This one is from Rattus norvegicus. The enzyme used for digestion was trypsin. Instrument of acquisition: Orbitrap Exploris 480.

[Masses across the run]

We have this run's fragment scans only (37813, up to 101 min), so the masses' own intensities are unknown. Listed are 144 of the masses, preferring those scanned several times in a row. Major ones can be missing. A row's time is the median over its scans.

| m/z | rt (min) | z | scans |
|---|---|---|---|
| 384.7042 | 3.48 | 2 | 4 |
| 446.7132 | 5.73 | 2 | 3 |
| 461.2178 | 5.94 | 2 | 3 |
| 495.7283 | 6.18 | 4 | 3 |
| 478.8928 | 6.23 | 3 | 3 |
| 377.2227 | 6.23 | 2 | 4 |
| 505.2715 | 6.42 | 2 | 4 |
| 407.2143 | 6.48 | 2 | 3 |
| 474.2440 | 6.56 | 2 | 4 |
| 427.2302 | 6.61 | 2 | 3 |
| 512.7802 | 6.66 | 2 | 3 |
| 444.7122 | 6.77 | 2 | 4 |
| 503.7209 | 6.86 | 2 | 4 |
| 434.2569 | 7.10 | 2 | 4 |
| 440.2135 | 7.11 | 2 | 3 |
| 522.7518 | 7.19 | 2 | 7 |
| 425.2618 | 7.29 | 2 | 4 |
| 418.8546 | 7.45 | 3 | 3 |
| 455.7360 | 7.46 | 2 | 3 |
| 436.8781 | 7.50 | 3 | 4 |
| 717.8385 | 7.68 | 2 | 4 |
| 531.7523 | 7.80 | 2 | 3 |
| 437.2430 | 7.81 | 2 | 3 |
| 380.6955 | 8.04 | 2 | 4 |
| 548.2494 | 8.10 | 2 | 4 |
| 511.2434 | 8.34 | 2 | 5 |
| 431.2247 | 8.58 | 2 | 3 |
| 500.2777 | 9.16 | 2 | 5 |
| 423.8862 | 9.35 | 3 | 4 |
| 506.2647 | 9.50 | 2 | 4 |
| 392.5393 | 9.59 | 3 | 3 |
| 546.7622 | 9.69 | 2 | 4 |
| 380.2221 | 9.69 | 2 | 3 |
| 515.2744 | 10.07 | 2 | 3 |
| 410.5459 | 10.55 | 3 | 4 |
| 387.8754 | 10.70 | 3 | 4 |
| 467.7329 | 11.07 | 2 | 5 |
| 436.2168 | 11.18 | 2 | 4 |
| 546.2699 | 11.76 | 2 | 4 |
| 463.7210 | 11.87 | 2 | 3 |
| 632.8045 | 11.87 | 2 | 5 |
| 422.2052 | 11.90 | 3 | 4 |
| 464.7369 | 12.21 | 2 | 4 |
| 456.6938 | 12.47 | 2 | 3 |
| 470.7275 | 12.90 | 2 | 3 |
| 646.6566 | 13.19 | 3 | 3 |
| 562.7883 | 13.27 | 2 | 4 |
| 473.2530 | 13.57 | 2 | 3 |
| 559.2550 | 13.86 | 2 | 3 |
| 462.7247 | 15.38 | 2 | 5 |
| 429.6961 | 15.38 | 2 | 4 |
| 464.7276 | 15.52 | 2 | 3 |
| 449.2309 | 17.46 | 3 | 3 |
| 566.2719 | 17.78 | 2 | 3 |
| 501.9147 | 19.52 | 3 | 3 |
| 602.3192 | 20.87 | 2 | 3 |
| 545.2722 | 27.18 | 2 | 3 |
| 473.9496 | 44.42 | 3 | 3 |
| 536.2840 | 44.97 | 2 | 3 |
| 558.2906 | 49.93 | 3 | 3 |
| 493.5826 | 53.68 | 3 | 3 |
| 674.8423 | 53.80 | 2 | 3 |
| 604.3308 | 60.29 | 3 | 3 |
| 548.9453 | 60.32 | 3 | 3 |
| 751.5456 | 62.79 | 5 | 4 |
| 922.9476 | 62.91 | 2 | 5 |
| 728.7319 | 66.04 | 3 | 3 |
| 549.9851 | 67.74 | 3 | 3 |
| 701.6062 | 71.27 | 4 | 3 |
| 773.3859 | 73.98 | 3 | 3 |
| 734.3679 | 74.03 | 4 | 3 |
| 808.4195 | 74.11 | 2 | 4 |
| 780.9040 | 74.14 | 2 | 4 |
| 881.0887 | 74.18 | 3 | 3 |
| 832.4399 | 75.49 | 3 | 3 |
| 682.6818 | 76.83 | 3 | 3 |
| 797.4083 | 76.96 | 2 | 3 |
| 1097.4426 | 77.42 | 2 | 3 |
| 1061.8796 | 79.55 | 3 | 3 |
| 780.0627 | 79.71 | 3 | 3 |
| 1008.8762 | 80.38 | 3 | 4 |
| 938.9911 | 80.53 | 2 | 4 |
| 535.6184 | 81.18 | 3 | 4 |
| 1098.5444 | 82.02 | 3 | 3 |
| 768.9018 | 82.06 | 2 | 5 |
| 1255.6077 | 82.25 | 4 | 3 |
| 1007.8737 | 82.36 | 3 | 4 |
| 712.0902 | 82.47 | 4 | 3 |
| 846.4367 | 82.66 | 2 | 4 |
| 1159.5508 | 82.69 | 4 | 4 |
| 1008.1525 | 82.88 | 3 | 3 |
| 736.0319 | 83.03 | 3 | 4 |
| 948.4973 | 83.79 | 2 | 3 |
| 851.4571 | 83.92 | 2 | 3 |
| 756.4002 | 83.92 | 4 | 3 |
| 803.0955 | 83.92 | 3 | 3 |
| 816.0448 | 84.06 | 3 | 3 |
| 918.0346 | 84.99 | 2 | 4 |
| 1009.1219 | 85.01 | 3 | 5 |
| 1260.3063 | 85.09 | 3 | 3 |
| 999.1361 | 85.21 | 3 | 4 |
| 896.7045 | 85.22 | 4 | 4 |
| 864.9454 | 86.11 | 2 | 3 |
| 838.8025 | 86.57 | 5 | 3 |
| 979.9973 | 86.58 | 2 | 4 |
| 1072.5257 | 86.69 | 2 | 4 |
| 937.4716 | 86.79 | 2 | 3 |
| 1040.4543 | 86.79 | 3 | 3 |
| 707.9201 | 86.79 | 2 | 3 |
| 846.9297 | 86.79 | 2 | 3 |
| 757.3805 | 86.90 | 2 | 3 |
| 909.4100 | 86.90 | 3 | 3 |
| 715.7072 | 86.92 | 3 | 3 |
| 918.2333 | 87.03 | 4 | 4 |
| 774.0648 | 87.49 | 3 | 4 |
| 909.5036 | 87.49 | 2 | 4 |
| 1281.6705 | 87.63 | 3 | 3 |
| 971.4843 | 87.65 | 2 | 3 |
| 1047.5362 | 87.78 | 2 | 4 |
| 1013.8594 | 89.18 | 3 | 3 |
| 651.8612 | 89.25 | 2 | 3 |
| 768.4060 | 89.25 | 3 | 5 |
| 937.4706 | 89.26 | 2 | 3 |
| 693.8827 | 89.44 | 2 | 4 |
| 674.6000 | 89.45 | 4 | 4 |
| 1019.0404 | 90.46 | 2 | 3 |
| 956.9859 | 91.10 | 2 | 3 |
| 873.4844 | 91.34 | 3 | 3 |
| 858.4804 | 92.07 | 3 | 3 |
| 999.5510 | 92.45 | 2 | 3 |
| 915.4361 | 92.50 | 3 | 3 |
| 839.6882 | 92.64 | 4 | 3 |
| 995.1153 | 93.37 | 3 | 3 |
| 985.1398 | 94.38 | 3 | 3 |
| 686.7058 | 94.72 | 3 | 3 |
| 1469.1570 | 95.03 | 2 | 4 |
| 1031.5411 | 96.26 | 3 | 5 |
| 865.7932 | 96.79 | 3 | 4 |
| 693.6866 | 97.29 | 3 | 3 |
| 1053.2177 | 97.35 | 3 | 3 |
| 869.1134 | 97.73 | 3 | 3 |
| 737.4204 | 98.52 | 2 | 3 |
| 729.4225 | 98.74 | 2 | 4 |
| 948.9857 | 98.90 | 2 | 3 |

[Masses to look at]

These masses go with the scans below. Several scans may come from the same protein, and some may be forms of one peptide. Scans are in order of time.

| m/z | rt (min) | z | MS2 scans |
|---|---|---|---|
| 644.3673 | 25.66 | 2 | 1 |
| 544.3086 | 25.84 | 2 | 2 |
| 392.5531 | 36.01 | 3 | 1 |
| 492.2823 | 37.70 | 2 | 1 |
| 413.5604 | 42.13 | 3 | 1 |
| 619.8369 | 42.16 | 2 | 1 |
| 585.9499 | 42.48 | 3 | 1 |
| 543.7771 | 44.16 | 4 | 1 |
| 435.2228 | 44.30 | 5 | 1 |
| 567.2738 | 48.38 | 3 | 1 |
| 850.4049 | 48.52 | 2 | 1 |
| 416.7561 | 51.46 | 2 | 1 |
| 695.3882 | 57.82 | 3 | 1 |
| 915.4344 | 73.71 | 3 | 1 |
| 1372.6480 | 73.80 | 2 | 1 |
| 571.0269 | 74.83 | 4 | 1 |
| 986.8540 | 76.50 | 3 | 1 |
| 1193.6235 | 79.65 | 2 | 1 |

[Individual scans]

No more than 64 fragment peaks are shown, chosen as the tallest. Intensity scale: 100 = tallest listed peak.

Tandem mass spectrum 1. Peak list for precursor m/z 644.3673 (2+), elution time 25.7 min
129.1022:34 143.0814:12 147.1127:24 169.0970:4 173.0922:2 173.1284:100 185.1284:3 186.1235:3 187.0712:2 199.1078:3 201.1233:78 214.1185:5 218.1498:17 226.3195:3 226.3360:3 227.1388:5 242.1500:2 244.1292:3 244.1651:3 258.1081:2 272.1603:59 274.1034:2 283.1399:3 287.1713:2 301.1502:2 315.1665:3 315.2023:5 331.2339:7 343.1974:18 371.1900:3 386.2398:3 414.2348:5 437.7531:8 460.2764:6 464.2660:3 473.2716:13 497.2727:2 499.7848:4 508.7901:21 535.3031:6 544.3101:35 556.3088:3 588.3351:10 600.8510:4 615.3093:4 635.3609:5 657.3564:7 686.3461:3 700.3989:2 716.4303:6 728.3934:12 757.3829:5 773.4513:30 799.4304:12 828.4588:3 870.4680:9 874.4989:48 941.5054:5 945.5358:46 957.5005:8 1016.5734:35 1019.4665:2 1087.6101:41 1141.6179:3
Leading candidate: SLAAATGKQELAK
ID confidence: 99%
Alternatives: nothing close
Peak annotations:
m/z 129.1022: y1-H2O+
m/z 143.0814: internal AA
m/z 147.1127: y1+
m/z 173.0922: internal AT
m/z 173.1284: a2+
m/z 185.1284: internal LA
m/z 186.1235: internal GK
m/z 201.1233: b2+
m/z 214.1185: internal AAA
m/z 218.1498: y2+
m/z 244.1292: internal AAT
m/z 244.1651: a3+
m/z 258.1081: internal QE
m/z 272.1603: b3+
m/z 287.1713: internal TGK
m/z 301.1502: internal AATG
m/z 315.1665: internal AAAT
m/z 315.2023: a4+
m/z 331.2339: y3+
m/z 343.1974: b4+
m/z 371.1900: internal QEL
m/z 386.2398: a5+
m/z 414.2348: b5+
m/z 437.7531: y8++
m/z 460.2764: y4+
m/z 464.2660: y9-H2O++
m/z 473.2716: y9++
m/z 497.2727: b6-H2O+
m/z 499.7848: y10-H2O++
m/z 508.7901: y10++
m/z 535.3031: y11-H2O++
m/z 544.3101: y11++
m/z 588.3351: y5+
m/z 600.8510: y12++
m/z 635.3609: precursor-H2O++
m/z 700.3989: b8+
m/z 716.4303: y6+
m/z 773.4513: y7+
m/z 828.4588: b9+
m/z 874.4989: y8+
m/z 945.5358: y9+
m/z 957.5005: b10+
m/z 1016.5734: y10+
m/z 1087.6101: y11+
m/z 1141.6179: b12+

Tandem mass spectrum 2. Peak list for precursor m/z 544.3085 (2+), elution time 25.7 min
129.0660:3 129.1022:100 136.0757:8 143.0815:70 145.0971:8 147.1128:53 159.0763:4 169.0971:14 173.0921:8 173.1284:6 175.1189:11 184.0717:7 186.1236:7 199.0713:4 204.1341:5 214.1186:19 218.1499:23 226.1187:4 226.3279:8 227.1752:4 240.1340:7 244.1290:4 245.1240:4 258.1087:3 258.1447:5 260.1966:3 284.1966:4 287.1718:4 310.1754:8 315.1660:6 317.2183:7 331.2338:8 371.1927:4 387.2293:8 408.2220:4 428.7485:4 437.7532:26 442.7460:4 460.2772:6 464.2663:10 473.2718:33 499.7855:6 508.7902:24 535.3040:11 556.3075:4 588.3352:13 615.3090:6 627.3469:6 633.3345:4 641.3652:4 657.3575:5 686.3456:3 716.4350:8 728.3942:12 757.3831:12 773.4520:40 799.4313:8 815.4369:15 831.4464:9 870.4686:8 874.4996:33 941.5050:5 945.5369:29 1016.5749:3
Relative to scan 1, the neutral mass is about 200.12 Da lighter. The peaks in common include scan 1's y6+, y7+, y8+, y8++, y9+, y9++, y10+ and y10++. Moved by the same mass: scan 1's b4+ to 143.0815 (b2+ here), b5+ to 214.1186 (b3+ here), b10+ to 757.3831 (b8+ here), b12+ to 941.5050 (b10+ here).
Leading candidate: AAATGKQELAK
ID confidence: 99%
Alternatives: nothing close
Peak annotations:
m/z 129.1022: y1-H2O+
m/z 143.0815: b2+
m/z 145.0971: internal AT-CO
m/z 147.1128: y1+
m/z 159.0763: internal TG
m/z 173.0921: internal AT
m/z 186.1236: a3+
m/z 214.1186: b3+
m/z 218.1499: y2+
m/z 226.1187: internal AAT-H2O
m/z 244.1290: internal AAT
m/z 258.1087: internal QE
m/z 287.1718: a4+
m/z 315.1660: b4+
m/z 331.2338: y3+
m/z 371.1927: internal QEL
m/z 387.2293: y7++
m/z 428.7485: y8-H2O++
m/z 437.7532: y8++
m/z 460.2772: y4+
m/z 464.2663: y9-H2O++
m/z 473.2718: y9++
m/z 499.7855: y10-H2O++
m/z 508.7902: y10++
m/z 535.3040: precursor-H2O++
m/z 588.3352: y5+
m/z 716.4350: y6+
m/z 757.3831: b8+
m/z 773.4520: y7+
m/z 870.4686: b9+
m/z 874.4996: y8+
m/z 941.5050: b10+
m/z 945.5369: y9+
m/z 1016.5749: y10+

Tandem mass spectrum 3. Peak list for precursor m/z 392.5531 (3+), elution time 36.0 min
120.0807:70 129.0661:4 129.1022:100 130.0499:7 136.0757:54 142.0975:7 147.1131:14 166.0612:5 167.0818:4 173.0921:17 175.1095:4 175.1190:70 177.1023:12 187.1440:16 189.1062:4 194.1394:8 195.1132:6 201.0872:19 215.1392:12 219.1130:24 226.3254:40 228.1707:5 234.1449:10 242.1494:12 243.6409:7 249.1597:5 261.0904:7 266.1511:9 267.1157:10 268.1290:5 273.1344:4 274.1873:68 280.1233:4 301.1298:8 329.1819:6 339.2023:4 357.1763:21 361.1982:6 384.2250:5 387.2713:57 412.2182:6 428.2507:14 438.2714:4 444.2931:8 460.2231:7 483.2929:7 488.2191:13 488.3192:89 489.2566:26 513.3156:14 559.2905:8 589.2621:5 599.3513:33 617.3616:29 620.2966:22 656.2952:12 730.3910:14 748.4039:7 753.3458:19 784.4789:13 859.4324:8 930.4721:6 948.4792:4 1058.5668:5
Leading candidate: VKAEMETLVR
ID confidence: 99%
Alternatives: nothing close
Peak annotations:
m/z 175.1190: y1+
m/z 194.1394: y3++
m/z 228.1707: b2+
m/z 274.1873: y2+
m/z 329.1819: internal KAE
m/z 387.2713: y3+
m/z 428.2507: b4+
m/z 460.2231: internal KAEM
m/z 488.3192: y4+
m/z 559.2905: b5+
m/z 599.3513: y5-H2O+
m/z 617.3616: y5+
m/z 730.3910: y6-H2O+
m/z 748.4039: y6+
m/z 859.4324: y7-H2O+
m/z 930.4721: y8-H2O+
m/z 948.4792: y8+
m/z 1058.5668: y9-H2O+

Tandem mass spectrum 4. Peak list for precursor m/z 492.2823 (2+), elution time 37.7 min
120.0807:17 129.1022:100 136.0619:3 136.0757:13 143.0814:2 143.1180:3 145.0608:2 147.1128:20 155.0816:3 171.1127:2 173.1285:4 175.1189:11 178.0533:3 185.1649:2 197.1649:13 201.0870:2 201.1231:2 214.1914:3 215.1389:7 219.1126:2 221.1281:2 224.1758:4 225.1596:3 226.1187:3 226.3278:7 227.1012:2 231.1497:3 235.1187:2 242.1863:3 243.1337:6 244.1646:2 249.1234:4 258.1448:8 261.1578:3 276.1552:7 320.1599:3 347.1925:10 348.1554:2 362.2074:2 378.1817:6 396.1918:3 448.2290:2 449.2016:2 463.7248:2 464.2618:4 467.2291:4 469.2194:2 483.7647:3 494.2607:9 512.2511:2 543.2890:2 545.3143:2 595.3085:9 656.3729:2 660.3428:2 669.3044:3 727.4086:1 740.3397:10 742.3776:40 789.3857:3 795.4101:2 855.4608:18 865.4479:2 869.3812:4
Leading candidate: KIFTFAEK
ID confidence: 99%
Alternatives: nothing close
Peak annotations:
m/z 120.0807: immonium F
m/z 129.1022: y1-H2O+
m/z 147.1128: y1+
m/z 214.1914: a2+
m/z 224.1758: b2-H2O+
m/z 225.1596: b2-NH3+
m/z 242.1863: b2+
m/z 258.1448: y2-H2O+
m/z 276.1552: y2+
m/z 320.1599: internal TFA
m/z 347.1925: y3+
m/z 348.1554: internal FAE
m/z 362.2074: internal IFT
m/z 378.1817: internal FTF-H2O
m/z 396.1918: internal FTF
m/z 449.2016: internal TFAE
m/z 467.2291: internal FTFA
m/z 483.7647: precursor-NH3++
m/z 494.2607: y4+
m/z 595.3085: y5+
m/z 742.3776: y6+
m/z 855.4608: y7+

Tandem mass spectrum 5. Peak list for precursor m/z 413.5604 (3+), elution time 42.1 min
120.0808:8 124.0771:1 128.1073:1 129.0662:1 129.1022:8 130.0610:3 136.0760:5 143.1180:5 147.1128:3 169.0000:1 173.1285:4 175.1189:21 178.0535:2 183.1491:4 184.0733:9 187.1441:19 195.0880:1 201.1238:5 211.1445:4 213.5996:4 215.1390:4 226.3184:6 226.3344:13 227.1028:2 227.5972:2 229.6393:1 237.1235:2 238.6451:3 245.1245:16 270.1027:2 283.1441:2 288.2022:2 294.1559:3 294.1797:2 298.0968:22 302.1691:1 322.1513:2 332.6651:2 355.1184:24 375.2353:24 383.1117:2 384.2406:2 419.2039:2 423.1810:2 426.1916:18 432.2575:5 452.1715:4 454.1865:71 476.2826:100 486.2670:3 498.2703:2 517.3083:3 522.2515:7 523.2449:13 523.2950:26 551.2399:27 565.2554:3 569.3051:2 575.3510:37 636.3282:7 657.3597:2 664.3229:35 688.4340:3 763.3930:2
Leading candidate: C[Carbamidomethyl]HGVPLVTISR
ID confidence: 99%
Alternatives: nothing close
Peak annotations:
m/z 173.1285: internal VT-CO
m/z 175.1189: y1+
m/z 183.1491: internal PL-CO
m/z 187.1441: internal TI-CO
m/z 195.0880: internal HG
m/z 201.1238: internal VT
m/z 211.1445: internal PL
m/z 215.1390: internal TI
m/z 227.5972: b4++
m/z 229.6393: y4-H2O++
m/z 238.6451: y4++
m/z 245.1245: y2-NH3+
m/z 270.1027: a2+
m/z 294.1559: internal HGV
m/z 298.0968: b2+
m/z 302.1691: internal TIS
m/z 332.6651: b6++
m/z 355.1184: b3+
m/z 375.2353: y3+
m/z 384.2406: y7-H2O++
m/z 426.1916: a4+
m/z 454.1865: b4+
m/z 476.2826: y4+
m/z 523.2449: a5+
m/z 551.2399: b5+
m/z 575.3510: y5+
m/z 636.3282: a6+
m/z 664.3229: b6+
m/z 688.4340: y6+
m/z 763.3930: b7+

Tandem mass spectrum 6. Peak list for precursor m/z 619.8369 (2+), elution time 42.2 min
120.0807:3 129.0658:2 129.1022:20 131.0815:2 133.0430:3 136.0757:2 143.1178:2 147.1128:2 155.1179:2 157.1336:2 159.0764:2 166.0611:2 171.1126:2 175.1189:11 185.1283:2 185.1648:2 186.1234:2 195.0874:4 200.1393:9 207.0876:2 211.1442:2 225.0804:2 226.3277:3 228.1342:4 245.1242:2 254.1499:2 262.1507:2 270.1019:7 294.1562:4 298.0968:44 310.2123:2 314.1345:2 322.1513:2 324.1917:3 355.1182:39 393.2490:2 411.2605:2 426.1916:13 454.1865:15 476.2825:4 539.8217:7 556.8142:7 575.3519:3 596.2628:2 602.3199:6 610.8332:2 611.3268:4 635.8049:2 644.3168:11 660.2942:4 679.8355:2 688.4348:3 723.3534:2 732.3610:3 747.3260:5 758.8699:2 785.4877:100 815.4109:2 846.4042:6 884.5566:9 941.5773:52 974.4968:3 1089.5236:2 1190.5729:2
The same neutral mass as scan 5, in a different charge state and at about the same time. The peaks in common include that scan's b2+, b3+, b4+, y1+, y4+, y5+ and y6+.
Leading candidate: C[Carbamidomethyl]HGVPLVTISR
ID confidence: 99%
Alternatives: nothing close
Peak annotations:
m/z 133.0430: a1+
m/z 175.1189: y1+
m/z 195.0874: internal HG
m/z 211.1442: internal PL
m/z 245.1242: y2-NH3+
m/z 254.1499: internal GVP
m/z 262.1507: y2+
m/z 270.1019: a2+
m/z 294.1562: internal HGV
m/z 298.0968: b2+
m/z 310.2123: internal VPL
m/z 355.1182: b3+
m/z 393.2490: y7++
m/z 411.2605: internal PLVT
m/z 426.1916: a4+
m/z 454.1865: b4+
m/z 476.2825: y4+
m/z 539.8217: y10++
m/z 575.3519: y5+
m/z 610.8332: precursor-H2O++
m/z 611.3268: precursor-NH3++
m/z 688.4348: y6+
m/z 785.4877: y7+
m/z 884.5566: y8+
m/z 941.5773: y9+
Likely interfering peptide: QVLASAPTDKNLC[Carbamidomethyl]HFR (3+, m/z 619.65): b2+ 228.1342, y5+ 732.3610, y6+ 846.4042, y7+ 974.4968, y8+ 1089.5236, y9+ 1190.5729

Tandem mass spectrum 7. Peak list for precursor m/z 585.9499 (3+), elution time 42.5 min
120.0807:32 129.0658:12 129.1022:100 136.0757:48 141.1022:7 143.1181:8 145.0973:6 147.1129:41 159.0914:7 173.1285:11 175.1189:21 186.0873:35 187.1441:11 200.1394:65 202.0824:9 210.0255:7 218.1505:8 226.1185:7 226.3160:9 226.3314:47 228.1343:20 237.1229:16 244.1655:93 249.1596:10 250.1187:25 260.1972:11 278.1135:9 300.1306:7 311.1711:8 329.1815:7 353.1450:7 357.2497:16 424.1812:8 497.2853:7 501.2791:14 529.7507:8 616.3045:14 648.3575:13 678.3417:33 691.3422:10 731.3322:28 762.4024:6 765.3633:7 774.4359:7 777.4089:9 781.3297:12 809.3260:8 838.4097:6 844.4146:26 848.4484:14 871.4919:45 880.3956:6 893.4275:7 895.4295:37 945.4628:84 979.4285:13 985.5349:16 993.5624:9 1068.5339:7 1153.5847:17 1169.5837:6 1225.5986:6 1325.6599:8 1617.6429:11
Leading candidate: M[Oxidation]DENRFVAVTSSNAAK
ID confidence: 90%
Alternatives: nothing close
Peak annotations:
m/z 120.0807: immonium F
m/z 129.1022: y1-H2O+
m/z 145.0973: y3++
m/z 147.1129: y1+
m/z 200.1394: y2-H2O+
m/z 218.1505: y2+
m/z 237.1229: y5-NH3++
m/z 678.3417: y7+
m/z 777.4089: y8+
m/z 781.3297: a6+
m/z 809.3260: b6+
m/z 848.4484: y9+
m/z 979.4285: b8+
Likely interfering peptide: NITLDDASAPR (2+, m/z 586.80): y1+ 175.1189, b2+ 228.1343, b3+ 329.1815, y5+ 501.2791, y6+ 616.3045, y7+ 731.3322, y8+ 844.4146, y9+ 945.4628

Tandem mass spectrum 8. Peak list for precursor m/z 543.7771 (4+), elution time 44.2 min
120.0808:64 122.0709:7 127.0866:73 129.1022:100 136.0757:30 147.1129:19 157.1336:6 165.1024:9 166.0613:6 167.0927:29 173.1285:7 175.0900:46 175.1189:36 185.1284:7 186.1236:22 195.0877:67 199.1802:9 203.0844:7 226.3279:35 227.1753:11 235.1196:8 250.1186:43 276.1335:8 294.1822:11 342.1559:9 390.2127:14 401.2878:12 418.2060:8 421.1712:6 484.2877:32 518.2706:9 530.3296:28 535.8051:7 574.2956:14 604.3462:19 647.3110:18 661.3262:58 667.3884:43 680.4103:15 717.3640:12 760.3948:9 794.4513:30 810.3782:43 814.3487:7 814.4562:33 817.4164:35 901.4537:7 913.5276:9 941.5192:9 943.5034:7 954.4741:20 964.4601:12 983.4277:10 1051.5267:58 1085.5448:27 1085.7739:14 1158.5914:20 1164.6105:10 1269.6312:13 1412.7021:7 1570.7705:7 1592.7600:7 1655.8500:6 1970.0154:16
Leading candidate: AMGKEDFTKIPHGVSGVQDR
ID confidence: 99%
Alternatives: nothing close
Peak annotations:
m/z 120.0808: immonium F
m/z 175.0900: a2+
m/z 175.1189: y1+
m/z 203.0844: b2+
m/z 250.1186: b5-H2O++
m/z 418.2060: y3+
m/z 574.2956: y5+
m/z 661.3262: y6+
m/z 760.3948: y7+
m/z 817.4164: y8+
m/z 954.4741: y9+
m/z 1051.5267: y10+
m/z 1164.6105: y11+
m/z 1412.7021: b13+
m/z 1970.0154: y18+
Likely interfering peptide: GHFQNTEFHELIR (3+, m/z 543.27): b2+ 195.0877, b3+ 342.1559, y3+ 401.2878, y4+ 530.3296, y5+ 667.3884, b7+ 814.3487, y6+ 814.4562, y7+ 943.5034, y9+ 1158.5914, y12+ 1570.7705

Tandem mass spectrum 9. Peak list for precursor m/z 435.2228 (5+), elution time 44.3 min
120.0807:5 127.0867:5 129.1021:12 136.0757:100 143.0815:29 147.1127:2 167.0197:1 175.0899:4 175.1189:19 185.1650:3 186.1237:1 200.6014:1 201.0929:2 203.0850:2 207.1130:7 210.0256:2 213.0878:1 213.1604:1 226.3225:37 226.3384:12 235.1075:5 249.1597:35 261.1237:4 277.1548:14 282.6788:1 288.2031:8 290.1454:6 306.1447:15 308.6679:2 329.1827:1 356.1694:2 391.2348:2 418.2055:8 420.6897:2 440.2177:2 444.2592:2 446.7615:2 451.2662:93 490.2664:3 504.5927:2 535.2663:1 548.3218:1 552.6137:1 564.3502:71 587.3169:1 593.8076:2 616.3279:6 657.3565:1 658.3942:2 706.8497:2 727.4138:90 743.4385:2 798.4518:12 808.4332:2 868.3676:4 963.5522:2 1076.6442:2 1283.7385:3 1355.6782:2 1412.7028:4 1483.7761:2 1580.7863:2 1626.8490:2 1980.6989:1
The same neutral mass as scan 8, in a different charge state and at about the same time. Recurring here: that scan's b2+, b13+, y1+ and y3+.
Leading candidate: AMGKEDFTKIPHGVSGVQDR
ID confidence: 90%
Alternatives: nothing close
Peak annotations:
m/z 120.0807: immonium F
m/z 175.0899: a2+
m/z 175.1189: y1+
m/z 200.6014: y3-H2O++
m/z 201.0929: y3-NH3++
m/z 203.0850: b2+
m/z 290.1454: y2+
m/z 418.2055: y3+
m/z 504.5927: b14+++
m/z 552.6137: b16+++
m/z 706.8497: b13++
m/z 1355.6782: b12+
m/z 1412.7028: b13+
m/z 1580.7863: b15-H2O+
Likely interfering peptide: AAYIYIR (2+, m/z 435.25): b2+ 143.0815, y2+ 288.2031, b3+ 306.1447, y3+ 451.2662, y4+ 564.3502, y5+ 727.4138, y6+ 798.4518

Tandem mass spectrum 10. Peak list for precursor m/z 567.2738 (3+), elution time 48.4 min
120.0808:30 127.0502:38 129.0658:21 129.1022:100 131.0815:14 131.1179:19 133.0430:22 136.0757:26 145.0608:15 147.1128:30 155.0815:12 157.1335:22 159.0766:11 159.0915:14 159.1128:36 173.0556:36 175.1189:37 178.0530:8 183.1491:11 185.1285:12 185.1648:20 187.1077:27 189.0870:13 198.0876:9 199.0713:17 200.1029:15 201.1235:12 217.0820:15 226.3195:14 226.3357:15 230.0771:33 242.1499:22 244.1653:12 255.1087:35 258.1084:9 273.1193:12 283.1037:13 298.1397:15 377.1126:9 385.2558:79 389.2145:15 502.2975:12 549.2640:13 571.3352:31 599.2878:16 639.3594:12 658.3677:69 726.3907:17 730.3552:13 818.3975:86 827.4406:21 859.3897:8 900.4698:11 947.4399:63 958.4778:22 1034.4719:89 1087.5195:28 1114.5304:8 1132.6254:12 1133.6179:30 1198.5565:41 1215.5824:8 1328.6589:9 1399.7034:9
Leading candidate: GDGAALQEMTSHINQK
ID confidence: 99%
Alternatives: nothing close
Peak annotations:
m/z 129.1022: y1-H2O+
m/z 145.0608: a2+
m/z 147.1128: y1+
m/z 173.0556: b2+
m/z 200.1029: internal GAA
m/z 230.0771: b3+
m/z 283.1037: b4-H2O+
m/z 389.2145: y3+
m/z 502.2975: y4+
m/z 599.2878: y10-H2O++
m/z 639.3594: y5+
m/z 726.3907: y6+
m/z 827.4406: y7+
m/z 958.4778: y8+
m/z 1087.5195: y9+
m/z 1198.5565: y10-NH3+
m/z 1215.5824: y10+
m/z 1328.6589: y11+
m/z 1399.7034: y12+

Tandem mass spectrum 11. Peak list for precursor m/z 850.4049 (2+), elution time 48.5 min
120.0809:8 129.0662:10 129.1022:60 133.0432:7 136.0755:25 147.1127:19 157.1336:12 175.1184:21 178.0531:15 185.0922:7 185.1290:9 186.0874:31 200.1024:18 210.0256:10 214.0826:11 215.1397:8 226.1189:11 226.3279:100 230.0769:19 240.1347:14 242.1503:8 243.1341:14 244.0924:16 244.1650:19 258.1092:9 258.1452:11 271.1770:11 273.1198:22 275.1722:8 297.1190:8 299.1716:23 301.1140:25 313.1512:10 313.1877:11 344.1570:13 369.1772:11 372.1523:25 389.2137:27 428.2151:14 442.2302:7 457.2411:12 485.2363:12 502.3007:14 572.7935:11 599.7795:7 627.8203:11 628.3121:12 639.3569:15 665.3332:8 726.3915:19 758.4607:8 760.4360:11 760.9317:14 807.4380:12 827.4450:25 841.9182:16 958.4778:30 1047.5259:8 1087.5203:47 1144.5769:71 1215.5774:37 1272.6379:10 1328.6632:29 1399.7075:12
The same neutral mass as scan 10, in a different charge state and at about the same time. The peaks in common include scan 10's y5+, y6+, y7+, y8+, y9+, y10+, y11+ and y12+.
Leading candidate: GDGAALQEMTSHINQK
ID confidence: 99%
Alternatives: nothing close
Peak annotations:
m/z 129.1022: y1-H2O+
m/z 147.1127: y1+
m/z 200.1024: internal GAA
m/z 230.0769: b3+
m/z 244.0924: internal DGA
m/z 258.1452: y2-NH3+
m/z 273.1198: a4+
m/z 275.1722: y2+
m/z 301.1140: b4+
m/z 313.1877: internal ALQ
m/z 344.1570: a5+
m/z 372.1523: b5+
m/z 389.2137: y3+
m/z 442.2302: internal ALQE
m/z 457.2411: a6+
m/z 485.2363: b6+
m/z 502.3007: y4+
m/z 599.7795: y10-NH3++
m/z 639.3569: y5+
m/z 726.3915: y6+
m/z 827.4450: y7+
m/z 958.4778: y8+
m/z 1087.5203: y9+
m/z 1215.5774: y10+
m/z 1328.6632: y11+
m/z 1399.7075: y12+

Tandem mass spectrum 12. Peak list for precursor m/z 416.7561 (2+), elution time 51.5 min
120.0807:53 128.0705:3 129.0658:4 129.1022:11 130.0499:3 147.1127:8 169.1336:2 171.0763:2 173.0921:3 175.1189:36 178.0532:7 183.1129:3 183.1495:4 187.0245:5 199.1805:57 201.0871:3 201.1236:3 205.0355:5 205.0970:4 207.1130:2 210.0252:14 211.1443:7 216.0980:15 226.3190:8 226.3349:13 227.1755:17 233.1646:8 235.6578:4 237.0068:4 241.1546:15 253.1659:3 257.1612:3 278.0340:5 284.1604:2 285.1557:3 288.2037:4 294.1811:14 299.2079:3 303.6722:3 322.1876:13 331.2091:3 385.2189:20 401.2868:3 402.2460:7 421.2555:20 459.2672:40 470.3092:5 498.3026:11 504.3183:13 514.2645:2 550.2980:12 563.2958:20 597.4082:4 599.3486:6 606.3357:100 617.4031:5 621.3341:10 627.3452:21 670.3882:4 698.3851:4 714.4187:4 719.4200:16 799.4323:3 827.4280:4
Leading candidate: LLFGAGVR
ID confidence: 99%
Alternatives: nothing close
Peak annotations:
m/z 120.0807: immonium F
m/z 129.0658: internal GA
m/z 175.1189: y1+
m/z 199.1805: a2+
m/z 205.0970: internal FG
m/z 227.1755: b2+
m/z 257.1612: y2-NH3+
m/z 285.1557: internal GAGV
m/z 303.6722: y6++
m/z 331.2091: y3+
m/z 385.2189: y4-NH3+
m/z 402.2460: y4+
m/z 459.2672: y5+
m/z 606.3357: y6+
m/z 719.4200: y7+
Likely interfering peptide: IRDLEAEVFR (3+, m/z 416.56): y2+ 322.1876, y3+ 421.2555, b4+ 498.3026, y4+ 550.2980, y5+ 621.3341, b5+ 627.3452, b6+ 698.3851, b7+ 827.4280

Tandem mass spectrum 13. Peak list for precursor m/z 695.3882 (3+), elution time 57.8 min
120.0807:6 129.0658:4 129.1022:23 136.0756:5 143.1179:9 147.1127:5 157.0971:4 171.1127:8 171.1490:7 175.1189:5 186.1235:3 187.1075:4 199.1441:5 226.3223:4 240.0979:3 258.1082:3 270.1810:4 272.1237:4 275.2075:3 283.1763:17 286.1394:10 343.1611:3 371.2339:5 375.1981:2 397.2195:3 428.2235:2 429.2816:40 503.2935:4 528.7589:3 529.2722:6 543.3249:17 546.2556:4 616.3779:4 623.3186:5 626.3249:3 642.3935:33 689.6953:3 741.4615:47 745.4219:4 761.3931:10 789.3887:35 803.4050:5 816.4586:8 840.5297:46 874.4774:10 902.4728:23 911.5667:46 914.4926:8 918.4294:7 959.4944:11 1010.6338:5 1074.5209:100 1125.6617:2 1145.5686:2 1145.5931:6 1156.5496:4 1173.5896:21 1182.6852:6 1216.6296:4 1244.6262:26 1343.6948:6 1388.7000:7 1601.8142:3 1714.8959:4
Leading candidate: GVDRTPYLGDVAVVVNPGKK
ID confidence: 99%
Alternatives: nothing close
Peak annotations:
m/z 129.1022: a2+
m/z 136.0756: immonium Y
m/z 143.1179: internal LG-CO
m/z 147.1127: y1+
m/z 157.0971: b2+
m/z 171.1127: internal LG
m/z 171.1490: internal VV-CO
m/z 186.1235: internal GK
m/z 199.1441: internal VV
m/z 270.1810: internal VAV
m/z 272.1237: b3+
m/z 275.2075: y2+
m/z 283.1763: internal PGK
m/z 286.1394: internal LGD
m/z 343.1611: internal GDVA
m/z 371.2339: y7++
m/z 397.2195: internal NPGK
m/z 428.2235: b4+
m/z 429.2816: y4+
m/z 528.7589: b10-H2O++
m/z 529.2722: b5+
m/z 543.3249: y5+
m/z 546.2556: internal PYLGD
m/z 626.3249: b6+
m/z 642.3935: y6+
m/z 741.4615: y7+
m/z 761.3931: a7+
m/z 789.3887: b7+
m/z 840.5297: y8+
m/z 874.4774: a8+
m/z 902.4728: b8+
m/z 911.5667: y9+
m/z 959.4944: b9+
m/z 1010.6338: y10+
m/z 1074.5209: b10+
m/z 1125.6617: y11+
m/z 1145.5931: a11+
m/z 1173.5896: b11+
m/z 1182.6852: y12+
m/z 1216.6296: a12+
m/z 1244.6262: b12+
m/z 1343.6948: b13+
Likely interfering peptide: EQLLEREEEIAELKAER (3+, m/z 695.70): y1+ 175.1189, b2+ 258.1082, y3+ 375.1981, y4+ 503.2935, y5+ 616.3779, y6+ 745.4219, y7+ 816.4586, b9+ 1156.5496, y13+ 1601.8142, y14+ 1714.8959

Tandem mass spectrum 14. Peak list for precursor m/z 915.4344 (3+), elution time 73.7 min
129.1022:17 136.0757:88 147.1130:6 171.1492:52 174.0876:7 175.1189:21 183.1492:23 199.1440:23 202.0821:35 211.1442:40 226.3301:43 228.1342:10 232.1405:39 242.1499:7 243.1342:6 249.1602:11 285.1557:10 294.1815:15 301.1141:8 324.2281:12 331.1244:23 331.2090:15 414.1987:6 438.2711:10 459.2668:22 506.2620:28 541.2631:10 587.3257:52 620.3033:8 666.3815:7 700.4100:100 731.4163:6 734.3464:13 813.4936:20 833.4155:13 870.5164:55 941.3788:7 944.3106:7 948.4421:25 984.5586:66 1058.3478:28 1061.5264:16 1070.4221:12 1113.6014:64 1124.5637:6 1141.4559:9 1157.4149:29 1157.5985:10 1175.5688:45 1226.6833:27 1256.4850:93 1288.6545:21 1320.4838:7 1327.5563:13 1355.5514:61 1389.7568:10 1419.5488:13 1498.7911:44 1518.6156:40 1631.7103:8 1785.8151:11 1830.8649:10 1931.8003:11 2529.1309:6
Leading candidate: VVNDDC[Carbamidomethyl]THEADVYIENGIIQQVGR
ID confidence: 99%
Alternatives: nothing close
Peak annotations:
m/z 136.0757: immonium Y
m/z 171.1492: a2+
m/z 175.1189: y1+
m/z 199.1440: b2+
m/z 228.1342: internal QV
m/z 232.1405: y2+
m/z 242.1499: internal IQ
m/z 243.1342: internal IE
m/z 285.1557: internal NGI
m/z 301.1141: internal ENG
m/z 331.2090: y3+
m/z 414.1987: internal IENG
m/z 459.2668: y4+
m/z 587.3257: y5+
m/z 700.4100: y6+
m/z 813.4936: y7+
m/z 870.5164: y8+
m/z 941.3788: b8+
m/z 984.5586: y9+
m/z 1070.4221: b9+
m/z 1113.6014: y10+
m/z 1141.4559: b10+
m/z 1226.6833: y11+
m/z 1256.4850: b11+
m/z 1327.5563: a12+
m/z 1355.5514: b12+
m/z 1389.7568: y12+
m/z 1518.6156: b13+
m/z 1631.7103: b14+
m/z 1931.8003: b17+
m/z 2529.1309: y22-NH3+
Likely interfering peptide: NSEPLINLDVNNPDFK (2+, m/z 914.96): y1+ 147.1130, b2+ 202.0821, y2+ 294.1815, b3+ 331.1244, y4+ 506.2620, b5+ 541.2631, y5+ 620.3033, y6+ 734.3464, y7+ 833.4155, y8+ 948.4421, y9+ 1061.5264, y10+ 1175.5688, y11+ 1288.6545, y13+ 1498.7911

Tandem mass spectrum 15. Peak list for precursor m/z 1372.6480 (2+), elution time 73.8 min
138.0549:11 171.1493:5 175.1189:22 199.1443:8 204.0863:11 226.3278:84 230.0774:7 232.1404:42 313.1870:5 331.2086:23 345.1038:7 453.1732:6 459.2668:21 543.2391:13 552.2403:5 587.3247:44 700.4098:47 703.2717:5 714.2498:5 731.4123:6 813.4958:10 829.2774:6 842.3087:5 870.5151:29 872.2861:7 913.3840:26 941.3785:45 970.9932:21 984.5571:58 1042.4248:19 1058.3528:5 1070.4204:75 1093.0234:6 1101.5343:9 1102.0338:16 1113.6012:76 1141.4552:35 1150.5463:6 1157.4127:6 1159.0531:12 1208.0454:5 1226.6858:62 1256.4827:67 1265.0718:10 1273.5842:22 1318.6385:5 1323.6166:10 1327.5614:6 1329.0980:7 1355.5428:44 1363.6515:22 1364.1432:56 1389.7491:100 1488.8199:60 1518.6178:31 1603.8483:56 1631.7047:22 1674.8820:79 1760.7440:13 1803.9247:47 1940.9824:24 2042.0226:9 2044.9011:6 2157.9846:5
Same neutral mass as scan 14, in a different charge state and at about the same time. Shared peaks include that scan's y5+, y6+, y7+, y8+, y9+, y10+, y11+ and y12+.
Leading candidate: VVNDDC[Carbamidomethyl]THEADVYIENGIIQQVGR
ID confidence: 99%
Alternatives: nothing close
Peak annotations:
m/z 171.1493: a2+
m/z 175.1189: y1+
m/z 199.1443: b2+
m/z 230.0774: internal ND
m/z 232.1404: y2+
m/z 313.1870: b3+
m/z 331.2086: y3+
m/z 345.1038: internal NDD
m/z 453.1732: internal HEAD
m/z 459.2668: y4+
m/z 543.2391: b5+
m/z 587.3247: y5+
m/z 700.4098: y6+
m/z 703.2717: b6+
m/z 813.4958: y7+
m/z 870.5151: y8+
m/z 913.3840: a8+
m/z 941.3785: b8+
m/z 970.9932: y17++
m/z 984.5571: y9+
m/z 1042.4248: a9+
m/z 1070.4204: b9+
m/z 1093.0234: y19-NH3++
m/z 1101.5343: y19++
m/z 1102.0338: y19++ isotope
m/z 1113.6012: y10+
m/z 1141.4552: b10+
m/z 1159.0531: y20++
m/z 1208.0454: y21-NH3++
m/z 1226.6858: y11+
m/z 1256.4827: b11+
m/z 1265.0718: y22-NH3++
m/z 1273.5842: y22++
m/z 1327.5614: a12+
m/z 1355.5428: b12+
m/z 1363.6515: precursor-H2O++
m/z 1364.1432: precursor-NH3++
m/z 1389.7491: y12+
m/z 1488.8199: y13+
m/z 1518.6178: b13+
m/z 1603.8483: y14+
m/z 1631.7047: b14+
m/z 1674.8820: y15+
m/z 1760.7440: b15+
m/z 1803.9247: y16+
m/z 1940.9824: y17+
m/z 2042.0226: y18+
m/z 2044.9011: b18+
m/z 2157.9846: b19+

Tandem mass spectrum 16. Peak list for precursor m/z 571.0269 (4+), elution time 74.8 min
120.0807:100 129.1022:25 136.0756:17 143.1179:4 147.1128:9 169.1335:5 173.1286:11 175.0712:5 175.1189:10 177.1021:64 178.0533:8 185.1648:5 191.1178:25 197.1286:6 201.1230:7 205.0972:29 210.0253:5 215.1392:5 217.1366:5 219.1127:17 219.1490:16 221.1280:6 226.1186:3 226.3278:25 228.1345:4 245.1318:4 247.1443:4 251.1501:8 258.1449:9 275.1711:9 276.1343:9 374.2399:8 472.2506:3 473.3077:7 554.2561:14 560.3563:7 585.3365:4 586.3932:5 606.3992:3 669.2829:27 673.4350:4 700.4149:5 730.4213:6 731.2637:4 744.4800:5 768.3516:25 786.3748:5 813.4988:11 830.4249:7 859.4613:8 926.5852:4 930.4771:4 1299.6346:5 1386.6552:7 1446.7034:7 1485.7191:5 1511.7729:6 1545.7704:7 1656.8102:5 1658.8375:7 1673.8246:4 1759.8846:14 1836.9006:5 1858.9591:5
Leading candidate: DSELYQVFHAC[Carbamidomethyl]RDFGAIPR
ID confidence: 90%
Alternatives: nothing close
Peak annotations:
m/z 120.0807: immonium F
m/z 136.0756: immonium Y
m/z 175.0712: a2+
m/z 175.1189: y1+
m/z 1299.6346: y11+
m/z 1446.7034: y12+
m/z 1545.7704: y13+
m/z 1656.8102: y14-NH3+
m/z 1673.8246: y14+
m/z 1836.9006: y15+
Likely interfering peptide: GFAFVTFDDHDTVDKIVVQK (4+, m/z 571.04): y1+ 147.1128, b2+ 205.0972, y2+ 275.1711, b3+ 276.1343, y3+ 374.2399, y4+ 473.3077, y5+ 586.3932, y13+ 1511.7729, y14+ 1658.8375, y15+ 1759.8846, y16+ 1858.9591

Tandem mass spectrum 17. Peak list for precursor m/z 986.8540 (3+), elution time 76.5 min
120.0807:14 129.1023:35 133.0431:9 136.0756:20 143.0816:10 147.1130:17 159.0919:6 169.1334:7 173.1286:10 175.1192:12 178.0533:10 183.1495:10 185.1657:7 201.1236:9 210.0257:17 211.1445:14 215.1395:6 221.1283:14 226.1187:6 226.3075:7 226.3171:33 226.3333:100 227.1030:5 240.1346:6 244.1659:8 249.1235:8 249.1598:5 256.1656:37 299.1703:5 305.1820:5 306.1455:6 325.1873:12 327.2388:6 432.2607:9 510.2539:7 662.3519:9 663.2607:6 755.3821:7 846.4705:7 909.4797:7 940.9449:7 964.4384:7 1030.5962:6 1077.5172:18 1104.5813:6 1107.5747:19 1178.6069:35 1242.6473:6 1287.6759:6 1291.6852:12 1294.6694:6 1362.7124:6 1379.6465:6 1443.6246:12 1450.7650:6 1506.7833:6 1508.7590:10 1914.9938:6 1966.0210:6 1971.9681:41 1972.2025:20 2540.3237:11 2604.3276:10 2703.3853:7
Leading candidate: AALVGGTTM[Oxidation]IIGHVLPDKETSLVEAYEK
ID confidence: 90%
Alternatives: nothing close
Peak annotations:
m/z 129.1023: y1-H2O+
m/z 136.0756: immonium Y
m/z 143.0816: b2+
m/z 147.1130: y1+
m/z 256.1656: b3+
m/z 510.2539: y4+
m/z 1508.7590: y13+
m/z 1914.9938: y17+
m/z 2540.3237: y24-CH4SO+
m/z 2604.3276: y24+
m/z 2703.3853: y25+

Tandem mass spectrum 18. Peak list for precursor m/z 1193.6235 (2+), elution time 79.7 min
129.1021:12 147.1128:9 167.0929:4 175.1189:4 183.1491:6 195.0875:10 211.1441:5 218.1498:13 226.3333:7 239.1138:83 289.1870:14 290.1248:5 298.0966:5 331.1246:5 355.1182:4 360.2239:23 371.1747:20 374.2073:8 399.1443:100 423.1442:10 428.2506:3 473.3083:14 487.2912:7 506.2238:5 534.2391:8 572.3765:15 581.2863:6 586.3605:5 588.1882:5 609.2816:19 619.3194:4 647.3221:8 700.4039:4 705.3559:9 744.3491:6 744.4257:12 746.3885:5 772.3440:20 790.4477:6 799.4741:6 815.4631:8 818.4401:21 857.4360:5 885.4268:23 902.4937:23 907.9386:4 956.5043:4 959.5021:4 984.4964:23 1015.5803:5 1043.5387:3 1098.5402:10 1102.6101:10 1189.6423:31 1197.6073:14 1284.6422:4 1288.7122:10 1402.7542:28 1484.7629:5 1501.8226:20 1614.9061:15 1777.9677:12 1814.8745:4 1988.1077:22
Leading candidate: THC[Carbamidomethyl]PIYLVNVSSISAGDVIAAAK
ID confidence: 99%
Alternatives: nothing close
Peak annotations:
m/z 129.1021: y1-H2O+
m/z 147.1128: y1+
m/z 183.1491: internal PI-CO
m/z 211.1441: internal PI
m/z 218.1498: y2+
m/z 239.1138: b2+
m/z 289.1870: y3+
m/z 298.0966: internal HC[Carbamidomethyl]
m/z 331.1246: internal SAGD
m/z 360.2239: y4+
m/z 371.1747: internal C[Carbamidomethyl]PI
m/z 374.2073: internal PIY
m/z 399.1443: b3+
m/z 473.3083: y5+
m/z 487.2912: internal PIYL
m/z 534.2391: internal C[Carbamidomethyl]PIY
m/z 572.3765: y6+
m/z 581.2863: a5+
m/z 586.3605: internal PIYLV
m/z 609.2816: b5+
m/z 700.4039: internal PIYLVN
m/z 744.3491: a6+
m/z 744.4257: y8+
m/z 772.3440: b6+
m/z 815.4631: y9+
m/z 857.4360: a7+
m/z 885.4268: b7+
m/z 902.4937: y10+
m/z 907.9386: b17++
m/z 956.5043: a8+
m/z 984.4964: b8+
m/z 1015.5803: y11+
m/z 1098.5402: b9+
m/z 1102.6101: y12+
m/z 1189.6423: y13+
m/z 1197.6073: b10+
m/z 1284.6422: b11+
m/z 1288.7122: y14+
m/z 1402.7542: y15+
m/z 1484.7629: b13+
m/z 1501.8226: y16+
m/z 1614.9061: y17+
m/z 1777.9677: y18+
m/z 1814.8745: b17+
m/z 1988.1077: y20+

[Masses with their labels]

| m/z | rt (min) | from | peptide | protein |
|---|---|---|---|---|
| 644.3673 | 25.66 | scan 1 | SLAAATGKQELAK | Sst |
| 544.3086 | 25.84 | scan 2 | AAATGKQELAK | Sst |
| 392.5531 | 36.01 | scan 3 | VKAEMETLVR | Dpysl5 |
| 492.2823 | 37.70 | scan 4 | KIFTFAEK | Yars1 |
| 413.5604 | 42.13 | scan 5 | C[Carbamidomethyl]HGVPLVTISR | Dpysl5 (or a close relative) |
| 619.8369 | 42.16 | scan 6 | C[Carbamidomethyl]HGVPLVTISR | Dpysl5 (or a close relative) |
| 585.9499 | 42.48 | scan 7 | M[Oxidation]DENRFVAVTSSNAAK | Dpysl5 |
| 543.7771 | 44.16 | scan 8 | AMGKEDFTKIPHGVSGVQDR | Dpysl5 |
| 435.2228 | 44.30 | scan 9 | AMGKEDFTKIPHGVSGVQDR | Dpysl5 |
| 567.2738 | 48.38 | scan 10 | GDGAALQEMTSHINQK | Tsr2 |
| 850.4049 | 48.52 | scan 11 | GDGAALQEMTSHINQK | Tsr2 |
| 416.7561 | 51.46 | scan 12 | LLFGAGVR | Tsr2 |
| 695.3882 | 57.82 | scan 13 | GVDRTPYLGDVAVVVNPGKK | Dpysl5 |
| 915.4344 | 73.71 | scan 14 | VVNDDC[Carbamidomethyl]THEADVYIENGIIQQVGR | Dpysl5 |
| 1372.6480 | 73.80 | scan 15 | VVNDDC[Carbamidomethyl]THEADVYIENGIIQQVGR | Dpysl5 |
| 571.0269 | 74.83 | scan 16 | DSELYQVFHAC[Carbamidomethyl]RDFGAIPR | Dpysl5 |
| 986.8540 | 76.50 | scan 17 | AALVGGTTM[Oxidation]IIGHVLPDKETSLVEAYEK | Dpysl5 |
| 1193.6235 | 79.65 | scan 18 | THC[Carbamidomethyl]PIYLVNVSSISAGDVIAAAK | Dpysl5 |

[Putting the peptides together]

- Scans 1 and 2: 2 peptides of Somatostatin (Sst, P60042). These scans cover residues 38-50 of its 116 residues.
- Scans 3, 5, 6, 7, 8, 9, 13, 14, 15, 16, 17 and 18: 9 peptides of Dihydropyrimidinase-related protein 5 (Dpysl5, Q9JHU0). These scans cover residues 17-40, 88-115, 141-150, 171-189, 239-261, 335-354, 368-383, 432-442 and 486-505 of its 564 residues. 1 of the peptides could also come from a close relative.
- Scans 10, 11 and 12: 2 peptides of Pre-rRNA-processing protein TSR2 homolog (Tsr2, A0A8I5ZLR7). These scans cover residues 11-18 and 139-154 of its 227 residues.